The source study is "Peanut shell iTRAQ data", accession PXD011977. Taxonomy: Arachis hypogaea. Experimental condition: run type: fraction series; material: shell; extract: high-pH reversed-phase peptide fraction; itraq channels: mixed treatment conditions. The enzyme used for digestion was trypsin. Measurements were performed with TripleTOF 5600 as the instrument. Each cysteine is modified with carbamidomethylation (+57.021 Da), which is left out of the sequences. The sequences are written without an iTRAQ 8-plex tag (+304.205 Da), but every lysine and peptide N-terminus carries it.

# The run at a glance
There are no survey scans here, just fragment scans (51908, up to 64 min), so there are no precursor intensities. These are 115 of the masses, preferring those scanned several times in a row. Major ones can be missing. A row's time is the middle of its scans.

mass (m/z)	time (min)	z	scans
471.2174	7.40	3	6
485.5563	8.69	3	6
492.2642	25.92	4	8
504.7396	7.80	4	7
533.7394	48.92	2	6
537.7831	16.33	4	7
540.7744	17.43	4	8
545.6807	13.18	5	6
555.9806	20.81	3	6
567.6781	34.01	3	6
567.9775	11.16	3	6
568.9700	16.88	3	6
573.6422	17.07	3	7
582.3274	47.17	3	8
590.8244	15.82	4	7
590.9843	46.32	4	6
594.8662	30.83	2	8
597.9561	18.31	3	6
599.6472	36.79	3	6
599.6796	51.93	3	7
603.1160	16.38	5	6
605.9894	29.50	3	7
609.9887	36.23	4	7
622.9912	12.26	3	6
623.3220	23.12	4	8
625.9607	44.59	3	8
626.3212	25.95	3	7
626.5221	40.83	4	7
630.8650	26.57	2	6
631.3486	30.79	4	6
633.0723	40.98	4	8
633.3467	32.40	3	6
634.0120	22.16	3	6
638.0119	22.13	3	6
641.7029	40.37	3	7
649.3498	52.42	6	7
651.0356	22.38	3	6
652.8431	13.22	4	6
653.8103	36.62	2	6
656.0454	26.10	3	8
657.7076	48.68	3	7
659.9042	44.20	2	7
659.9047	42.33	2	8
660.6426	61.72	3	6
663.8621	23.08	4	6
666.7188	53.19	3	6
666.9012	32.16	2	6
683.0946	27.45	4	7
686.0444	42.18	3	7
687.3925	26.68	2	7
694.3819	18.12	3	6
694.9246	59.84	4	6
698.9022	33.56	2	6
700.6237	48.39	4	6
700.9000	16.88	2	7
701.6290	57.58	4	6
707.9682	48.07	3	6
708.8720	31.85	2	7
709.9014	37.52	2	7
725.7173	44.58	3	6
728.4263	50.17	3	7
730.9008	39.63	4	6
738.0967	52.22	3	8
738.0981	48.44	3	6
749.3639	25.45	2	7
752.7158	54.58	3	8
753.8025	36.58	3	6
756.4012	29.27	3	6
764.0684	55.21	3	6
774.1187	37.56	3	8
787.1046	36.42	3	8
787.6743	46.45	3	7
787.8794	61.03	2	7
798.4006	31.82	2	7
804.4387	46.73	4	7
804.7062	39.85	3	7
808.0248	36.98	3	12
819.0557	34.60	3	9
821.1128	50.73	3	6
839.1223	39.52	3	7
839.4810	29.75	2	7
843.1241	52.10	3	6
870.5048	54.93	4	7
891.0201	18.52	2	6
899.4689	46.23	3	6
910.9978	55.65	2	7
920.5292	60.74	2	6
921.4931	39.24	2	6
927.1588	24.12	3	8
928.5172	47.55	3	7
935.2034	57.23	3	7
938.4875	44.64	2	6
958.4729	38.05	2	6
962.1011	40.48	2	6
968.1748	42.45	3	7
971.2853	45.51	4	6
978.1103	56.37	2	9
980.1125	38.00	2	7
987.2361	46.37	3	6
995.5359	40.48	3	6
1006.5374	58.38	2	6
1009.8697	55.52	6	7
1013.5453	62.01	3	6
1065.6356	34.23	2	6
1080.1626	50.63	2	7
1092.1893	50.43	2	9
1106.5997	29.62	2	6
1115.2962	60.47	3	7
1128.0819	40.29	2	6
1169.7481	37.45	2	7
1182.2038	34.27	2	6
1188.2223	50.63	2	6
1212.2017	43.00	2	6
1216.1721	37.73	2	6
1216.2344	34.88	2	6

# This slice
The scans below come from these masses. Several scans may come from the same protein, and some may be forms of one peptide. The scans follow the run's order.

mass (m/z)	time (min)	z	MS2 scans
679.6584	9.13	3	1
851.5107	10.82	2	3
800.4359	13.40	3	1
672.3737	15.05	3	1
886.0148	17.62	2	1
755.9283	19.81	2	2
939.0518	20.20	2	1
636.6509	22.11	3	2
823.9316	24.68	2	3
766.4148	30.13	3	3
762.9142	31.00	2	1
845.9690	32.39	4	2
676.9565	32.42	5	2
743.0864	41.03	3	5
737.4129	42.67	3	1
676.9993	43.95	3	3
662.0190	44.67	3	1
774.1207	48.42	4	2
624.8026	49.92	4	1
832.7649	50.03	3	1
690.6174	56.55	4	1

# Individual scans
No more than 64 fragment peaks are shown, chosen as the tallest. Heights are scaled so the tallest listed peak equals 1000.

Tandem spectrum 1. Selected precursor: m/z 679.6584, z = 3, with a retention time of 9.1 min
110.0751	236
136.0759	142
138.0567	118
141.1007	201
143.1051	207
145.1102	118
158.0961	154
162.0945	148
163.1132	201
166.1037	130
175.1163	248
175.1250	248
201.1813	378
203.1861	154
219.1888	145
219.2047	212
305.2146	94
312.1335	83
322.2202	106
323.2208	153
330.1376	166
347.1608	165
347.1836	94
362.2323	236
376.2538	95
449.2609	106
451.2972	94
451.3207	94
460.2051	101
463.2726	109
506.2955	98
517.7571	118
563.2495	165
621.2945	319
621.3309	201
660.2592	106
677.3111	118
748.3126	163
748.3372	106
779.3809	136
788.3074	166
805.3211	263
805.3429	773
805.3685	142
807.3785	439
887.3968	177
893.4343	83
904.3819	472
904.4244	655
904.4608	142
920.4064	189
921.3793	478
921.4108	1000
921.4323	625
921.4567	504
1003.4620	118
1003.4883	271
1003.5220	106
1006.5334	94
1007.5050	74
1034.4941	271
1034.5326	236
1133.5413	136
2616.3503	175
Labelled peaks:
y1 +R: 175.1163
y3 +GD: 347.1608
y5 +SE: 563.2495
y7 +AN: 748.3126
y8 +G: 805.3429
y9 +V: 904.4244
y10 +V: 1003.4883
b1 +G: 362.2323
b2 +S: 449.2609
b3 +G: 506.2955
b6 +DGE: 807.3785
b7 +N: 921.4108
b8 +I: 1034.4941
y3-NH3: 330.1376
y6-NH3: 660.2592
y8-NH3: 788.3074
y9-NH3: 887.3968
b7-NH3: 904.3819
a6: 779.3809
What it could be:
* GSGDGENIVVGANSEGDR: 99%

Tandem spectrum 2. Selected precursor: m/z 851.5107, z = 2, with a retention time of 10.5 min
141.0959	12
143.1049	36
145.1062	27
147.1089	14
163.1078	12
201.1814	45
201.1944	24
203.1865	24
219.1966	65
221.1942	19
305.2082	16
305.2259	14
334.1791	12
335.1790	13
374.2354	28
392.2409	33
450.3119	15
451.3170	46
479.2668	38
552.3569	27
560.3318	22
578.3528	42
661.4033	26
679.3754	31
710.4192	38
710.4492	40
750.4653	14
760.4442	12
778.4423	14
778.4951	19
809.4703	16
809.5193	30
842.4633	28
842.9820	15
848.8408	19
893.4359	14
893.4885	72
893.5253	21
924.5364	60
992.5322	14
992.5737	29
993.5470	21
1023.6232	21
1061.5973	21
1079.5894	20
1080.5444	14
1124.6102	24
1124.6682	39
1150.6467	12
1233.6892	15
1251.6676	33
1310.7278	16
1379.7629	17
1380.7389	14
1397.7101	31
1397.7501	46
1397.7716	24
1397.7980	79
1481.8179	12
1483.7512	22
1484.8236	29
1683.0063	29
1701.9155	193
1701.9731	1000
Labelled peaks:
y1 +K: 451.3170
y2 +T: 552.3569
y5 +VSA: 809.5193
y6 +D: 924.5364
y8 +TV: 1124.6682
y10 +SV: 1310.7278
b1 +S: 392.2409
b3 +SV: 578.3528
b6 +TVD: 893.4885
b7 +V: 992.5737
b8 +S: 1079.5894
b9 +A: 1150.6467
b10 +T: 1251.6676
b3-H2O: 560.3318
b5-H2O: 760.4442
b8-H2O: 1061.5973
precursor-NH3++: 842.9820
What it could be:
* SSVTVDVSATK: 99%

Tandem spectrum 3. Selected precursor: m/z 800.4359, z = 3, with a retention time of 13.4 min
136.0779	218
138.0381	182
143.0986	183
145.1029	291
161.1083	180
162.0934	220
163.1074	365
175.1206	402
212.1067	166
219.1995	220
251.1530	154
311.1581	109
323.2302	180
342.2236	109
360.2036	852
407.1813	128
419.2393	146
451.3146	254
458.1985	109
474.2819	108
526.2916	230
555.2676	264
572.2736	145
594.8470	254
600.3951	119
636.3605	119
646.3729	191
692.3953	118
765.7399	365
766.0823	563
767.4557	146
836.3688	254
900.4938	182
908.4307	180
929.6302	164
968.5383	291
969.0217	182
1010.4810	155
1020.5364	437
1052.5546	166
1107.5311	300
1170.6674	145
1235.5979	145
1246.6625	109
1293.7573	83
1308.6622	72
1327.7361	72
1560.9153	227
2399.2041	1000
Labelled peaks: none
What it could be: not identified

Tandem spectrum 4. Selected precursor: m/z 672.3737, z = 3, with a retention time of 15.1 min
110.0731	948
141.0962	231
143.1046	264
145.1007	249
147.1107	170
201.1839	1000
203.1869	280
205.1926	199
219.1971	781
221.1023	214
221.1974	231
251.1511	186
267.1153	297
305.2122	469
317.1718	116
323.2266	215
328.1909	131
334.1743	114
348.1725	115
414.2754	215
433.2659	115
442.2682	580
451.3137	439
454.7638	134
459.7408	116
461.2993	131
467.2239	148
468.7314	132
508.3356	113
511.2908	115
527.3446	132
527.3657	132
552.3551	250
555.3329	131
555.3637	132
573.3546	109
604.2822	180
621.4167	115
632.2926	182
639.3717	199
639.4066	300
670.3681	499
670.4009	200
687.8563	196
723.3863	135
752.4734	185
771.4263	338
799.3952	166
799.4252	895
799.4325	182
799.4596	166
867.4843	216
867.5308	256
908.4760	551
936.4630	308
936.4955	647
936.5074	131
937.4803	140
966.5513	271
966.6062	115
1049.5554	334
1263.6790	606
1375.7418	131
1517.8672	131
Labelled peaks:
y1 +K: 451.3137
y2 +T: 552.3551
y3 +S: 639.4066
y4 +I: 752.4734
b1 +H: 442.2682
b2 +L: 555.3637
b4 +DE: 799.4252
b5 +H: 936.4955
b6 +L: 1049.5554
b8 +VD: 1263.6790
b5-H2O++: 459.7408
b10-H2O++: 723.3863
a1: 414.2754
a2: 527.3657
a4: 771.4263
Imm-H: 110.0731
whole tag: 305.2122
What it could be:
* HLDEHLVDISTK: 99%

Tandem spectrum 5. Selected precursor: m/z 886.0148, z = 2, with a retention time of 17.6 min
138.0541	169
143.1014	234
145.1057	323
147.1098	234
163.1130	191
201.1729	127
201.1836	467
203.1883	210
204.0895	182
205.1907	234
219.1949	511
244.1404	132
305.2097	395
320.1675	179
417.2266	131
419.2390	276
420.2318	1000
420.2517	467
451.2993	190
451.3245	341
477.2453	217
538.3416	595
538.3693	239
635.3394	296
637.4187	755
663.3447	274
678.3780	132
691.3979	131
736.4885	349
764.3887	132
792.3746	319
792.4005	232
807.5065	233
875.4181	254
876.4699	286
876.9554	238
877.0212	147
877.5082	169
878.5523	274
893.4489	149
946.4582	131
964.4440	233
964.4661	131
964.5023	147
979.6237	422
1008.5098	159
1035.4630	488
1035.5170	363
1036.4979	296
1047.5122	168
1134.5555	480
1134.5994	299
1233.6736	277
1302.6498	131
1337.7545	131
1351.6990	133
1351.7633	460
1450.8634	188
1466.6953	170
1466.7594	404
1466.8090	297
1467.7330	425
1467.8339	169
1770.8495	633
Labelled peaks:
y1 +K: 451.3245
y2 +S: 538.3416
y3 +V: 637.4187
y4 +V: 736.4885
y6 +AA: 878.5523
y7 +T: 979.6237
y10 +GWE: 1351.7633
b1 +D: 420.2318
b3 +GW: 663.3447
b4 +E: 792.3746
b6 +TA: 964.4661
b7 +A: 1035.5170
b8 +V: 1134.5555
b5-H2O: 875.4181
b6-H2O: 946.4582
b10-H2O: 1302.6498
a3: 635.3394
a4: 764.3887
What it could be:
* DGWETAAVVSK: 99%

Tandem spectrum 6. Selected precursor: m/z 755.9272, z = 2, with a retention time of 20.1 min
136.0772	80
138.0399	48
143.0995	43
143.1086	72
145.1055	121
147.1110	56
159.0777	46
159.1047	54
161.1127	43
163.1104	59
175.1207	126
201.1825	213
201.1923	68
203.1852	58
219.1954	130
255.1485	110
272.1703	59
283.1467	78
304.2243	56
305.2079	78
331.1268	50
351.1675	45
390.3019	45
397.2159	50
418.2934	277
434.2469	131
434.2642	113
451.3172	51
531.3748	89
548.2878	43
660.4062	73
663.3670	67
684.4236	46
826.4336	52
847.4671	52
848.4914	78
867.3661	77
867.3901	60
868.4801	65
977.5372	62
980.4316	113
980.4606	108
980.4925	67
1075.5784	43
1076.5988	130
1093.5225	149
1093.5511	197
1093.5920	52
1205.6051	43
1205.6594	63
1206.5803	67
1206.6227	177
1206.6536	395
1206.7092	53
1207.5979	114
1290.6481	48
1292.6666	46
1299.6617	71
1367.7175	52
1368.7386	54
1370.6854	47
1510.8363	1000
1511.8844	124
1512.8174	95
Labelled peaks:
y1 +R: 175.1207
y2 +P: 272.1703
y8: 867.3661
y9 +I: 980.4606
y10 +I: 1093.5511
b1 +L: 418.2934
b2 +I: 531.3748
b8: 1076.5988
y2-NH3: 255.1485
a1: 390.3019
Imm-Y: 136.0772
whole tag: 305.2079
What it could be:
* LIICGGSAYPR: 99%

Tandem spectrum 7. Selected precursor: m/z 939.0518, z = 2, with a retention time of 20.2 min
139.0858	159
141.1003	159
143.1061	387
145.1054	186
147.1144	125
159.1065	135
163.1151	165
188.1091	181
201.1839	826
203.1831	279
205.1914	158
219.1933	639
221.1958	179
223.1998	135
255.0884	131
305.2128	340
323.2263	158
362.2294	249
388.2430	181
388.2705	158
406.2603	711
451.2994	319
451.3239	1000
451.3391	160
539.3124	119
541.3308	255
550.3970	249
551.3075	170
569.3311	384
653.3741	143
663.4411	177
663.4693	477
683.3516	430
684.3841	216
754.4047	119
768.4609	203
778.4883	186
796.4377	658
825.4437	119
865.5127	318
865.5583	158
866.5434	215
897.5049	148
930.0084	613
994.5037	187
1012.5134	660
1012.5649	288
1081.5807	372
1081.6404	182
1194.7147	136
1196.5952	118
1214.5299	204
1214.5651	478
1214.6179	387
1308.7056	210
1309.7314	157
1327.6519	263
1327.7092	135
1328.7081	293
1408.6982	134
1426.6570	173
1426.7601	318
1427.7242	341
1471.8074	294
Labelled peaks:
y1 +K: 451.3239
y2 +V: 550.3970
y3 +L: 663.4693
y4 +D: 778.4883
y5 +S: 865.5127
y9: 1308.7056
y10 +Y: 1471.8074
b1 +T: 406.2603
b2 +Y: 569.3311
b4 +NL: 796.4377
b5 +T: 897.5049
b6 +D: 1012.5134
b8 +SD: 1214.5651
b9 +L: 1327.6519
b10 +V: 1426.7601
b2-H2O: 551.3075
b6-H2O: 994.5037
b8-H2O: 1196.5952
b10-H2O: 1408.6982
a2: 541.3308
precursor-H2O++: 930.0084
whole tag: 305.2128
What it could be:
* TYNLTDSDLVK: 99%

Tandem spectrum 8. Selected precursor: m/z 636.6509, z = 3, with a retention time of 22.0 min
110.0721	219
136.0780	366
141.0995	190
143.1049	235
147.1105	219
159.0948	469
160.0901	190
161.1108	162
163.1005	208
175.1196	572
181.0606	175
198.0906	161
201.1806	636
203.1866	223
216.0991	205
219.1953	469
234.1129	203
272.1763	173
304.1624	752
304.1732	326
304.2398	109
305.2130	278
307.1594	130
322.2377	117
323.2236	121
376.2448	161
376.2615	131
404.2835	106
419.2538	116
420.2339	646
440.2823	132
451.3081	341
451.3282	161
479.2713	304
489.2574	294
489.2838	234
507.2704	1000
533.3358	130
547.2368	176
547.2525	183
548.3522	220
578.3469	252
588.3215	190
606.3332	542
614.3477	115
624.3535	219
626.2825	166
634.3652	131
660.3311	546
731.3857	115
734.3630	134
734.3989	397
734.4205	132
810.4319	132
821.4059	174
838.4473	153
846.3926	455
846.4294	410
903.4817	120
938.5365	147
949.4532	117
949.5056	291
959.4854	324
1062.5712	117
Labelled peaks:
y1 +R: 175.1196
y2 +E: 304.1624
y4 +QD: 547.2525
y5 +L: 660.3311
y7 +LW: 959.4854
b1 +D: 420.2339
b2 +S: 507.2704
b3 +V: 606.3332
b4 +Q: 734.3989
b6 +SQ: 949.5056
b7 +L: 1062.5712
b2-H2O: 489.2574
b3-H2O: 588.3215
a2: 479.2713
a3: 578.3469
whole tag: 305.2130
What it could be:
* DSVQSQLWLQDER: 99%

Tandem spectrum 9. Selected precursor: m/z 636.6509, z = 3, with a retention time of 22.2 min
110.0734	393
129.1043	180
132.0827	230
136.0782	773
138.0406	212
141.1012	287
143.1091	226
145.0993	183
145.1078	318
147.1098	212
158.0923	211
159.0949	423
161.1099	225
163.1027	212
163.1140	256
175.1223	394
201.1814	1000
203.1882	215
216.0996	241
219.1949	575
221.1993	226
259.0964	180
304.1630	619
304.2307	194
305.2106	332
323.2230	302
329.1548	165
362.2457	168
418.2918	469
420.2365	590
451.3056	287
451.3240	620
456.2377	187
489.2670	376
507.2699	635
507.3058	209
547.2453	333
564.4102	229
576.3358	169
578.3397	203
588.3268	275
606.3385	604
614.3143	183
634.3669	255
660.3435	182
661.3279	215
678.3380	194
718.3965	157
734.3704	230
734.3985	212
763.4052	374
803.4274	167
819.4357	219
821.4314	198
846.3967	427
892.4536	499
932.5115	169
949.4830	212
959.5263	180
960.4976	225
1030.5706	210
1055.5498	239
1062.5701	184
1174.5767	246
Same precursor as scan 8 and at about the same time. The peaks in common include that scan's b2, b3, b4, b7, y1, y2, y4 and y5.
Labelled peaks:
y1 +R: 175.1223
y2 +E: 304.1630
y4 +QD: 547.2453
y5 +L: 660.3435
y6 +W: 846.3967
y9 +SQL: 1174.5767
b1 +D: 420.2365
b2 +S: 507.2699
b3 +V: 606.3385
b4 +Q: 734.3985
b5 +S: 821.4314
b6 +Q: 949.4830
b7 +L: 1062.5701
y1-NH3: 158.0923
b2-H2O: 489.2670
b3-H2O: 588.3268
b5-H2O: 803.4274
a3: 578.3397
whole tag: 305.2106
What it could be:
* DSVQSQLWLQDER: 99%

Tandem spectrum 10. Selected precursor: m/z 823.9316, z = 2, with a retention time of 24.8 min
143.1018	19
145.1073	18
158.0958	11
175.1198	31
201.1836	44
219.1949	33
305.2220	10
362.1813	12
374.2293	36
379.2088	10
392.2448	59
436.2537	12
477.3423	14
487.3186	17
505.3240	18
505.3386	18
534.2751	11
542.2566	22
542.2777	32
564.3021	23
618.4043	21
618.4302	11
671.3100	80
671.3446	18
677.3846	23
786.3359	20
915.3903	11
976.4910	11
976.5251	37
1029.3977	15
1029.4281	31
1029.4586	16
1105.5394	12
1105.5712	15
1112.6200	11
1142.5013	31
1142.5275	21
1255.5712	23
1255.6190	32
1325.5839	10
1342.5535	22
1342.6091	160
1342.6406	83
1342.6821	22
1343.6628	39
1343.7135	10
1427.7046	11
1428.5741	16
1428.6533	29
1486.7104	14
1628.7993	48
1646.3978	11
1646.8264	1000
Labelled peaks:
y1 +R: 175.1198
y3 +GF: 379.2088
y4 +Y: 542.2777
y5 +E: 671.3100
y6 +D: 786.3359
y7 +E: 915.3903
y8 +N: 1029.4281
y9 +L: 1142.5013
y10 +L: 1255.6190
b1 +S: 392.2448
b2 +L: 505.3240
b3 +L: 618.4043
b6 +NED: 976.5251
b7 +E: 1105.5712
y3-NH3: 362.1813
b2-H2O: 487.3186
a2: 477.3423
precursor: 1646.8264
What it could be:
* SLLNEDEYGFR: 99%

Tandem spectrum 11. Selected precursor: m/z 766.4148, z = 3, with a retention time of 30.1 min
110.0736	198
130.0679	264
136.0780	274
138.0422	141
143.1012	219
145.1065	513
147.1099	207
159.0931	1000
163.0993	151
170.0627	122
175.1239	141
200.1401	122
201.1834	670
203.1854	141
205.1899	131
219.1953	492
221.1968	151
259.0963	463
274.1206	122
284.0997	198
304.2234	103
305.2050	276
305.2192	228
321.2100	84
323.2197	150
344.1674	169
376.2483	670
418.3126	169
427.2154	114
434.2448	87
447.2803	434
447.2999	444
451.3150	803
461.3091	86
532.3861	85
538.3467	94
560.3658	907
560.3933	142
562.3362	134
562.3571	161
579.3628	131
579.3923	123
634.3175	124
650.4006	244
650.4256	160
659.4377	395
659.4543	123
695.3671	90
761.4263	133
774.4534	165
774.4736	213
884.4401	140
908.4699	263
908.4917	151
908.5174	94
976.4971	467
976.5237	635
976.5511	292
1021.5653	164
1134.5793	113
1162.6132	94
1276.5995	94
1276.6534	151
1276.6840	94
Labelled peaks:
y1 +K: 451.3150
y3 +AQ: 650.4256
y5 +EE: 908.4917
y6 +I: 1021.5653
b1 +A: 376.2483
b2 +A: 447.2803
b3 +L: 560.3658
b4 +V: 659.4377
b5 +D: 774.4736
b7 +SD: 976.5237
b8 +W: 1162.6132
b9 +N: 1276.6534
y2-NH3: 562.3571
a3: 532.3861
Imm-W: 159.0931
What it could be:
* AALVDSDWNIEEAQK: 99%

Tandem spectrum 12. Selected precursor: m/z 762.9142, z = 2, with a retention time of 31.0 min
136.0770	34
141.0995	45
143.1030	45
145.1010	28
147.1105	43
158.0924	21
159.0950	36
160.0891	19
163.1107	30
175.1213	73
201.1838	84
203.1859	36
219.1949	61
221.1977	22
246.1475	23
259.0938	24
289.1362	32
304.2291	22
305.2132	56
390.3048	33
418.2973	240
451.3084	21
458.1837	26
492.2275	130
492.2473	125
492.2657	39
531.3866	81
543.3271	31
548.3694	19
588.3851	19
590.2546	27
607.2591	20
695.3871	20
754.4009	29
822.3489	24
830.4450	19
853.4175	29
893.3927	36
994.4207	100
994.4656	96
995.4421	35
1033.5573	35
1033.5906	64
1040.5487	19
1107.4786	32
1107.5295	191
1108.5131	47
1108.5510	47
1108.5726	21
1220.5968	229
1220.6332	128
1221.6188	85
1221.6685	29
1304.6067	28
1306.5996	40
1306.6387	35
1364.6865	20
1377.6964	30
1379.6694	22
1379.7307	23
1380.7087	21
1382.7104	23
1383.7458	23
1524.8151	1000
Labelled peaks:
y1 +R: 175.1213
y3 +WM: 492.2473
y4 +D: 607.2591
y6 +NT: 822.3489
y7 +A: 893.3927
y9 +IT: 1107.5295
b1 +L: 418.2973
b2 +I: 531.3866
b7: 1033.5906
y1-NH3: 158.0924
y2-NH3: 289.1362
a1: 390.3048
precursor-NH3++: 754.4009
precursor: 1524.8151
whole tag: 305.2132
What it could be:
* LITANTDWMR: 99%

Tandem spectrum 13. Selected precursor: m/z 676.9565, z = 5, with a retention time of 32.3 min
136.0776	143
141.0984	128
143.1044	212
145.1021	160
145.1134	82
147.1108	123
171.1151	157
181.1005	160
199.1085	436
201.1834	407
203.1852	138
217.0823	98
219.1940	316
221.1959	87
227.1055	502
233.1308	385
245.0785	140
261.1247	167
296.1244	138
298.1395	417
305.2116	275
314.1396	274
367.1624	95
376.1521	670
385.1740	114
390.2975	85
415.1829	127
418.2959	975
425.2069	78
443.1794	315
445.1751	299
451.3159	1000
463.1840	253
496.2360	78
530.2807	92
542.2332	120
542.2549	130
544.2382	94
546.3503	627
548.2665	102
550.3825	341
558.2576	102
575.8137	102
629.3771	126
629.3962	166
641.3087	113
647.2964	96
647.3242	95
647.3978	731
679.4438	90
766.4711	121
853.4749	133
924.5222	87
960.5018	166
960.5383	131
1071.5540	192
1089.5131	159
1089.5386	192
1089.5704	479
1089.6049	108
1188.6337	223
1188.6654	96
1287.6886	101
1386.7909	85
Labelled peaks:
y1 +K: 451.3159
y2 +V: 550.3825
y4 +SE: 766.4711
y5 +S: 853.4749
y6 +A: 924.5222
y8++ +PE: 575.8137
b1 +I: 418.2959
b2 +Q: 546.3503
b3 +T: 647.3978
b6 +PTD: 960.5383
b7 +E: 1089.5704
b8 +V: 1188.6337
b9 +V: 1287.6886
b10 +V: 1386.7909
b3-H2O: 629.3962
b7-H2O: 1071.5540
a1: 390.2975
int PEA: 298.1395
int TPTD: 415.1829
int PTPEA: 496.2360
int PTDEVV: 641.3087
int PYDSLA: 647.2964
Imm-Y: 136.0776
whole tag: 305.2116
What it could be:
* IQTPTDEVVVPYDSLAPTPEASSEVK: 99%

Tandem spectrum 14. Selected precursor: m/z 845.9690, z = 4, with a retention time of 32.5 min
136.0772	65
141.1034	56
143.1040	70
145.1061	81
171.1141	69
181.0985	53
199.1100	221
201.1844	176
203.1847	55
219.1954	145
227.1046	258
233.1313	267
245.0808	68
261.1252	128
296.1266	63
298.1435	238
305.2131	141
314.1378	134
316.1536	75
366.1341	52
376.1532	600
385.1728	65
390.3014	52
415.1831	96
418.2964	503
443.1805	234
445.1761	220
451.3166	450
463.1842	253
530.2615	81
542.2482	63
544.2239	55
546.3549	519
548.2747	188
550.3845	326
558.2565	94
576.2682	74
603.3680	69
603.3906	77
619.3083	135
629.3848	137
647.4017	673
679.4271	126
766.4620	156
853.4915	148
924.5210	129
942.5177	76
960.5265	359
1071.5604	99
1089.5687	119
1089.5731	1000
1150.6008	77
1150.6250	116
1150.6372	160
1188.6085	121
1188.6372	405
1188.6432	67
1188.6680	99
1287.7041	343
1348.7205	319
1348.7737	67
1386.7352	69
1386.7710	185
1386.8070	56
The same neutral mass as scan 13, at another charge and at about the same time. Recurring here: that scan's b8, b9, b10, y1, y2, y4, y5 and y6.
Labelled peaks:
y1 +K: 451.3166
y2 +V: 550.3845
y3 +E: 679.4271
y4 +S: 766.4620
y5 +S: 853.4915
y6 +A: 924.5210
y8 +PE: 1150.6250
y10 +PT: 1348.7205
b1 +I: 418.2964
b2 +Q: 546.3549
b3 +T: 647.4017
b6 +PTD: 960.5265
b7 +E: 1089.5731
b8 +V: 1188.6432
b9 +V: 1287.7041
b10 +V: 1386.7710
b3-H2O: 629.3848
b6-H2O: 942.5177
b7-H2O: 1071.5604
a1: 390.3014
int PY: 261.1252
int PEAS: 385.1728
int TPTD: 415.1831
int PYDS: 463.1842
int PTDEV: 542.2482
int PYDSL: 576.2682
Imm-Y: 136.0772
whole tag: 305.2131
What it could be:
* IQTPTDEVVVPYDSLAPTPEASSEVK: 99%

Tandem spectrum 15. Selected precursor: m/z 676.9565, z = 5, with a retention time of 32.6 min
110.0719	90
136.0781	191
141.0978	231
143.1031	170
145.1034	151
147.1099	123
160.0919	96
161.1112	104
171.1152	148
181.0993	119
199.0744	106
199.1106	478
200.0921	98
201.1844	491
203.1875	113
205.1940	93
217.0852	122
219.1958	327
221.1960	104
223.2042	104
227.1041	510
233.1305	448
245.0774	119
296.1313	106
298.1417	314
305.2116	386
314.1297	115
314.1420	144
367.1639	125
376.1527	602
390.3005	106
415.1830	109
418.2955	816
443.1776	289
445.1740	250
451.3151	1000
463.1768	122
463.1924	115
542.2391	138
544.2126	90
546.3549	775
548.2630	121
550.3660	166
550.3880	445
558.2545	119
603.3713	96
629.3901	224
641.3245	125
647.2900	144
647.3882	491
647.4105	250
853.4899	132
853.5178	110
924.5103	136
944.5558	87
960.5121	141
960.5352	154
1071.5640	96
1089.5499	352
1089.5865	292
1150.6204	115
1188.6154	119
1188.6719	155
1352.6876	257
The same precursor as scan 13 and at about the same time. The peaks in common include scan 13's b1, b2, b3, b6, b7, y1, y2 and y5.
Labelled peaks:
y1 +K: 451.3151
y2 +V: 550.3880
y5 +SSE: 853.4899
y8 +PEA: 1150.6204
b1 +I: 418.2955
b2 +Q: 546.3549
b3 +T: 647.4105
b6 +PTD: 960.5352
b7 +E: 1089.5865
b3-H2O: 629.3901
b7-H2O: 1071.5640
a1: 390.3005
int PEA: 298.1417
int PYD: 376.1527
int TPTD: 415.1830
int PTDE: 443.1776
Imm-Y: 136.0781
whole tag: 305.2116
What it could be:
* IQTPTDEVVVPYDSLAPTPEASSEVK: 90%

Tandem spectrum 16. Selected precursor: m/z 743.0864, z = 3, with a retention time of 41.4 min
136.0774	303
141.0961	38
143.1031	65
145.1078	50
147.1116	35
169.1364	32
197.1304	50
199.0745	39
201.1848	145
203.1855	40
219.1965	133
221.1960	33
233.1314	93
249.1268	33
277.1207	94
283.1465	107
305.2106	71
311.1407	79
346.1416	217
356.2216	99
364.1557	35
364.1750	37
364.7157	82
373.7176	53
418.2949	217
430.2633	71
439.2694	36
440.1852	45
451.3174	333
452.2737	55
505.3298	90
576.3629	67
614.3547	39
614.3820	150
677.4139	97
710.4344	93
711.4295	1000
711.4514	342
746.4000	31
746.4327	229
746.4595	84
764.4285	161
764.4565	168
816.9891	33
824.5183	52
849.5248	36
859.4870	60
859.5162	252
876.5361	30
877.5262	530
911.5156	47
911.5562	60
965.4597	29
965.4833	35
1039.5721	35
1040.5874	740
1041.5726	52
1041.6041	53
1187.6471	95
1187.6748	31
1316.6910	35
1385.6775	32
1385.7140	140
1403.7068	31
Labelled peaks:
y1 +K: 451.3174
y2 +Y: 614.3820
y3 +P: 711.4295
y3++: 356.2216
y4 +L: 824.5183
y5 +S: 911.5562
b1 +I: 418.2949
b2 +S: 505.3298
b3 +A: 576.3629
b4 +T: 677.4139
b5 +S: 764.4565
b6 +I: 877.5262
b7 +Y: 1040.5874
b8 +F: 1187.6748
b9 +E: 1316.6910
b5-H2O: 746.4327
b6-H2O: 859.5162
b10-H2O: 1385.7140
int FE: 277.1207
int YF-CO: 283.1465
int YF: 311.1407
int YFE: 440.1852
Imm-Y: 136.0774
whole tag: 305.2106
What it could be:
* ISATSIYFESLPYK: 99%

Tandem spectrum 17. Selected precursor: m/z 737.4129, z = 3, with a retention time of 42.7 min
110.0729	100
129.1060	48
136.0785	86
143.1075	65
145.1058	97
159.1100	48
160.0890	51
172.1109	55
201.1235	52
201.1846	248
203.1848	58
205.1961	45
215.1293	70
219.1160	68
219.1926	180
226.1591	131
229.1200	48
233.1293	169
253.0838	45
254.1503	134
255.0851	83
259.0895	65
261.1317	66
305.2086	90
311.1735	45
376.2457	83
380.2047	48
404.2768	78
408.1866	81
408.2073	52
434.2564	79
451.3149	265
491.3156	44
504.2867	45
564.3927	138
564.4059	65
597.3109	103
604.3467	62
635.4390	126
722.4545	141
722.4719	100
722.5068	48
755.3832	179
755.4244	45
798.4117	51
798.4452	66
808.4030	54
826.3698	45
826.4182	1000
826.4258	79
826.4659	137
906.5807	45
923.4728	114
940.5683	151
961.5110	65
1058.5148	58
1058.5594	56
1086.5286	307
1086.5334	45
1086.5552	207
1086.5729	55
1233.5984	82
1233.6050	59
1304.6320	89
Labelled peaks:
y1 +K: 451.3149
y1++: 226.1591
y2 +L: 564.4059
y3 +A: 635.4390
y4 +S: 722.4719
y6 +AI: 906.5807
b1 +E: 434.2564
b2 +Y: 597.3109
b4 +TG: 755.3832
b5 +A: 826.4258
b6 +P: 923.4728
b7 +Y: 1086.5334
b8 +F: 1233.6050
b9 +A: 1304.6320
y13-H2O++: 798.4452
b5-H2O: 808.4030
int PYF: 408.1866
Imm-Y: 136.0785
whole tag: 305.2086
What it could be:
* EYTGAPYFAAISALK: 99%

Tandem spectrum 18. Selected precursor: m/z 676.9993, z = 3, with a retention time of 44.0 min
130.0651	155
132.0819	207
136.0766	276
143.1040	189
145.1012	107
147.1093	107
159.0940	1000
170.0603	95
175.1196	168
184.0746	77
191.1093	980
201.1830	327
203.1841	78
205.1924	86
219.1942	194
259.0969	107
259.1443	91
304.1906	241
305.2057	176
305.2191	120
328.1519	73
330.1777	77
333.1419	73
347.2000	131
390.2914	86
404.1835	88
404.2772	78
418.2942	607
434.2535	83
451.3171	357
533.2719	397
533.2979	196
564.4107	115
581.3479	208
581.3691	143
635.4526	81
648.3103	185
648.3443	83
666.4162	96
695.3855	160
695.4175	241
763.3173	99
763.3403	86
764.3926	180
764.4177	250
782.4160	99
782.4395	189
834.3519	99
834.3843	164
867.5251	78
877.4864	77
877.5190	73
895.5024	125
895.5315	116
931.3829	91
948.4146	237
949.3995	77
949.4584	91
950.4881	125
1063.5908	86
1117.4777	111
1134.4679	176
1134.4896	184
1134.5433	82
Labelled peaks:
y1 +R: 175.1196
y3 +AT: 347.2000
y5 +DW: 648.3103
y6 +D: 763.3403
y7 +A: 834.3843
y8 +N: 948.4146
y9 +W: 1134.4896
b1 +I: 418.2942
b2 +Y: 581.3691
b4 +NS: 782.4395
b5 +L: 895.5315
y2-NH3: 259.1443
y3-NH3: 330.1777
y8-NH3: 931.3829
y9-NH3: 1117.4777
b4-H2O: 764.4177
b5-H2O: 877.5190
b6-H2O: 1063.5908
a5: 867.5251
Imm-Y: 136.0766
Imm-W: 159.0940
What it could be:
* IYNSLWNADDWATR: 99%

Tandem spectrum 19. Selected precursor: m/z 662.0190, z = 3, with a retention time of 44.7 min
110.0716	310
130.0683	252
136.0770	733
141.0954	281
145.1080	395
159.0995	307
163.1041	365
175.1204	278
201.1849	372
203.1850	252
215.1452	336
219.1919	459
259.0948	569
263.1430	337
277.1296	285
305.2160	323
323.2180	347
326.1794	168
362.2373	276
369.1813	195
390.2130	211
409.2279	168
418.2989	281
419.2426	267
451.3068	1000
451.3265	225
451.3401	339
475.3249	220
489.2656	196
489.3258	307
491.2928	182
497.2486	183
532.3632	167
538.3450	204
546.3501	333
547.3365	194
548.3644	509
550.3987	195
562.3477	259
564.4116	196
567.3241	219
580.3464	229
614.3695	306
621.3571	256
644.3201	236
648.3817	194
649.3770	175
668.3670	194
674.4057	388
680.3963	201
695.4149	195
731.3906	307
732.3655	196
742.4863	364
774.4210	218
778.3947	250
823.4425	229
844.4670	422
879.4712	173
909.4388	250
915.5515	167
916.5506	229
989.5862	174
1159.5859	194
Labelled peaks: none
What it could be: unassigned

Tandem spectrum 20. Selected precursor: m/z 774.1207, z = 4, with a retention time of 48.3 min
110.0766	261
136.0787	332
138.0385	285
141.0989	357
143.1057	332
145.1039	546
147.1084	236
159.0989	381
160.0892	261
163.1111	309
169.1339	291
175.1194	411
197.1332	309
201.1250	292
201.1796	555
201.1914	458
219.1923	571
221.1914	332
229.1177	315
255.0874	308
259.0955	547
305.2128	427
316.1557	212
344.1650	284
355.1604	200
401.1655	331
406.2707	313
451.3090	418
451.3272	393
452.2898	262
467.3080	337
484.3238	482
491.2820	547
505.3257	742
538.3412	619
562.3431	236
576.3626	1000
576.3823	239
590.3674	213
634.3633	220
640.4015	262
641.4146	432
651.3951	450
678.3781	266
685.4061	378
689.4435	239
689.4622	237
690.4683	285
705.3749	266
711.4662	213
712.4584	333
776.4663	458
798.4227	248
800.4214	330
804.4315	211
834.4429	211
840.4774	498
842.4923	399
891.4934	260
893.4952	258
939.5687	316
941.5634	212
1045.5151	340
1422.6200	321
Labelled peaks:
y1 +K: 451.3090
y2 +S: 538.3412
y3 +F: 685.4061
y4 +D: 800.4214
y7 +GGM: 1045.5151
b1 +W: 491.2820
b2 +V: 590.3674
b3 +D: 705.3749
b4 +E: 834.4429
b10: 1422.6200
What it could be:
* WVDEDEDDGGLGDLDLGGMDFSK: 90%

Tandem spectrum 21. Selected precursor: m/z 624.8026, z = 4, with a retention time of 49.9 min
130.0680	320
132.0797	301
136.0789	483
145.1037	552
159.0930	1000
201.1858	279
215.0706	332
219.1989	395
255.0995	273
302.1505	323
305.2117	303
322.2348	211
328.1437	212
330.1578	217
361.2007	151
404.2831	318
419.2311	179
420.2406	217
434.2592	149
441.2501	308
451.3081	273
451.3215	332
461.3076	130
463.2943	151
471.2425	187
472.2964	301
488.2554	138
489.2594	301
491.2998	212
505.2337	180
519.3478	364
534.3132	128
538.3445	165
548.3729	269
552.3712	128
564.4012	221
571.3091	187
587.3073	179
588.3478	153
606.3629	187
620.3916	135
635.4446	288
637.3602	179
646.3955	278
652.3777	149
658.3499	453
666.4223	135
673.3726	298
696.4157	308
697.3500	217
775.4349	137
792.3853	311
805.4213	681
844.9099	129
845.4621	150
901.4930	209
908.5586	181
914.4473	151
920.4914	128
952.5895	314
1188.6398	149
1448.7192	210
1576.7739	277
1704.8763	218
Labelled peaks:
y2 +WR: 361.2007
y3 +Q: 489.2594
y5 +AL: 673.3726
y7 +LD: 901.4930
y11: 1448.7192
y12 +Q: 1576.7739
y13 +Q: 1704.8763
b1 +W: 491.2998
b3 +WD: 792.3853
a1: 463.2943
Imm-W: 159.0930
whole tag: 305.2117
What it could be:
* WWDQQEFRDLDALQWR: 99%

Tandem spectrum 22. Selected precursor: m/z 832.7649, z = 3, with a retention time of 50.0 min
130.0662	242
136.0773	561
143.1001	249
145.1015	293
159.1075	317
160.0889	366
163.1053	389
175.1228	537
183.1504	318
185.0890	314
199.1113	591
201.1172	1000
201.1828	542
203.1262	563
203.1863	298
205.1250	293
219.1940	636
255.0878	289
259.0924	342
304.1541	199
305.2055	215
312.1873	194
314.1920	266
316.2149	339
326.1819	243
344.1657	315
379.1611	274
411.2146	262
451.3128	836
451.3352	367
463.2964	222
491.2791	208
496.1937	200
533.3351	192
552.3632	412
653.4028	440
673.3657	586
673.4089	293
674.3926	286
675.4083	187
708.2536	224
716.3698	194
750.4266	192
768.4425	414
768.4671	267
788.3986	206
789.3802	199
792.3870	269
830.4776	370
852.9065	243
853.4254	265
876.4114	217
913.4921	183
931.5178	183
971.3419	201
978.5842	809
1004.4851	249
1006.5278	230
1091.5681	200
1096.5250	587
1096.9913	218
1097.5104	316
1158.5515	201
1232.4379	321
Labelled peaks:
y5: 673.3657
y6 +D: 788.3986
b3 +WWD: 792.3870
b13++: 1004.4851
y2-NH3: 344.1657
b9-H2O++: 789.3802
a1: 463.2964
What it could be:
* WWDQQEFRDLDALQWR: 90%

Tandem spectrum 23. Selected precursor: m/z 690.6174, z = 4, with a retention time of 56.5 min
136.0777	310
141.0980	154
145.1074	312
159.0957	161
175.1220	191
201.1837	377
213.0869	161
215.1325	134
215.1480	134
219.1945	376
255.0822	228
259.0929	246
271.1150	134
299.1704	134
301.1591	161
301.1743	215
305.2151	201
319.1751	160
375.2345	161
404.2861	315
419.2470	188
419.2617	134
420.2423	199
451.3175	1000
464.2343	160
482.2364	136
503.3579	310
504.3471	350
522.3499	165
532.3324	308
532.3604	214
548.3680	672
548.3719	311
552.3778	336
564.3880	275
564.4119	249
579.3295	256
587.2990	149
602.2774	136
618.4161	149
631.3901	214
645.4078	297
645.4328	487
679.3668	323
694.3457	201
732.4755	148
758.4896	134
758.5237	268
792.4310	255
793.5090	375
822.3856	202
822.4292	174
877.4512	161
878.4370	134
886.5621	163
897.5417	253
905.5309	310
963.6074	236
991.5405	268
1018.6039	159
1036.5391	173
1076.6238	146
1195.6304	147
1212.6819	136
Labelled peaks:
y1 +R: 175.1220
y3 +VT: 375.2345
y5 +GF: 579.3295
y6 +D: 694.3457
y9 +TLQ: 1036.5391
b4: 679.3668
b5 +L: 792.4310
b6 +L: 905.5309
b7 +L: 1018.6039
Imm-Y: 136.0777
What it could be:
* ATSDLLLVQSDLYTLQDGFVTR: 90%

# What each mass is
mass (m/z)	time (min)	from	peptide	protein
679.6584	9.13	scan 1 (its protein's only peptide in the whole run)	GSGDGENIVVGANSEGDR	non-specific serine/threonine protein kinase (A0A444Z0Y3) (rests on one peptide)
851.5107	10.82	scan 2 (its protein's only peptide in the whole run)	SSVTVDVSATK	Protein TIC 40, chloroplastic (A0A445AM53) (rests on one peptide)
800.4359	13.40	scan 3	unknown	-
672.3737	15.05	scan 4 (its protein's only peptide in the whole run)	HLDEHLVDISTK	DnaJ protein ERDJ3B (A0A444XE94) (rests on one peptide)
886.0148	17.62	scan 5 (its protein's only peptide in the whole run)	DGWETAAVVSK	SMP-30/Gluconolactonase/LRE-like region domain-containing protein (A0A444XHY4) (rests on one peptide)
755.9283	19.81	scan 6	LIICGGSAYPR	Serine hydroxymethyltransferase (A0A444ZRW6)
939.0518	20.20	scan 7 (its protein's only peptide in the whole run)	TYNLTDSDLVK	Threonine dehydratase (A0A445E735) (rests on one peptide)
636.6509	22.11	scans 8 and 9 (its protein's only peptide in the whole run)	DSVQSQLWLQDER	BZIP domain-containing protein (A0A444WVI3) (rests on one peptide)
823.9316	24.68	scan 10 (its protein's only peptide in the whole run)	SLLNEDEYGFR	Low-density receptor-like protein (A0A445D7H1) (rests on one peptide)
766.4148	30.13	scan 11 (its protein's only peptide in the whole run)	AALVDSDWNIEEAQK	EFTS (rests on one peptide)
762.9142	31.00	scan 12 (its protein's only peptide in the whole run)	LITANTDWMR	D-2-hydroxyglutarate dehydrogenase (A0A444WRD4) (rests on one peptide)
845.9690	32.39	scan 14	IQTPTDEVVVPYDSLAPTPEASSEVK	UTP--glucose-1-phosphate uridylyltransferase (A0A445DQ58)
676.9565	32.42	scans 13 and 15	IQTPTDEVVVPYDSLAPTPEASSEVK	UTP--glucose-1-phosphate uridylyltransferase (A0A445DQ58)
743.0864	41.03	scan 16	ISATSIYFESLPYK	Serine hydroxymethyltransferase (A0A444ZRW6)
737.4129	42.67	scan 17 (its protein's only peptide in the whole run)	EYTGAPYFAAISALK	ATP-dependent (S)-NAD(P)H-hydrate dehydratase (A0A445B9V8) (rests on one peptide)
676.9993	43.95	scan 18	IYNSLWNADDWATR	Xyloglucan endotransglucosylase/hydrolase (A0A444YRT1)
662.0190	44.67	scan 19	unknown	-
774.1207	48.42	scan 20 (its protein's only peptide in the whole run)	WVDEDEDDGGLGDLDLGGMDFSK	Co-chaperone protein p23 (A0A445E5M1) (rests on one peptide)
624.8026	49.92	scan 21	WWDQQEFRDLDALQWR	Xyloglucan endotransglucosylase/hydrolase (A0A444YRT1)
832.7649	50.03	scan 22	WWDQQEFRDLDALQWR	Xyloglucan endotransglucosylase/hydrolase (A0A444YRT1)
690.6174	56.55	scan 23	ATSDLLLVQSDLYTLQDGFVTR	UTP--glucose-1-phosphate uridylyltransferase (A0A445DQ58)

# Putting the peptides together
- Scans 6 and 16: 2 peptides of Serine hydroxymethyltransferase (Ahy_B03g061764, A0A444ZRW6). These scans cover residues 147-160 and 184-194 of its 474 residues.
- Scans 13, 14, 15 and 23: 2 peptides of UTP--glucose-1-phosphate uridylyltransferase (Ahy_A03g011249, A0A445DQ58). These scans cover residues 55-80 and 367-388 of its 475 residues.
- Scans 18, 21 and 22: 2 peptides of Xyloglucan endotransglucosylase/hydrolase (Ahy_B06g084386, A0A444YRT1). These scans cover residues 194-207 and 248-263 of its 297 residues.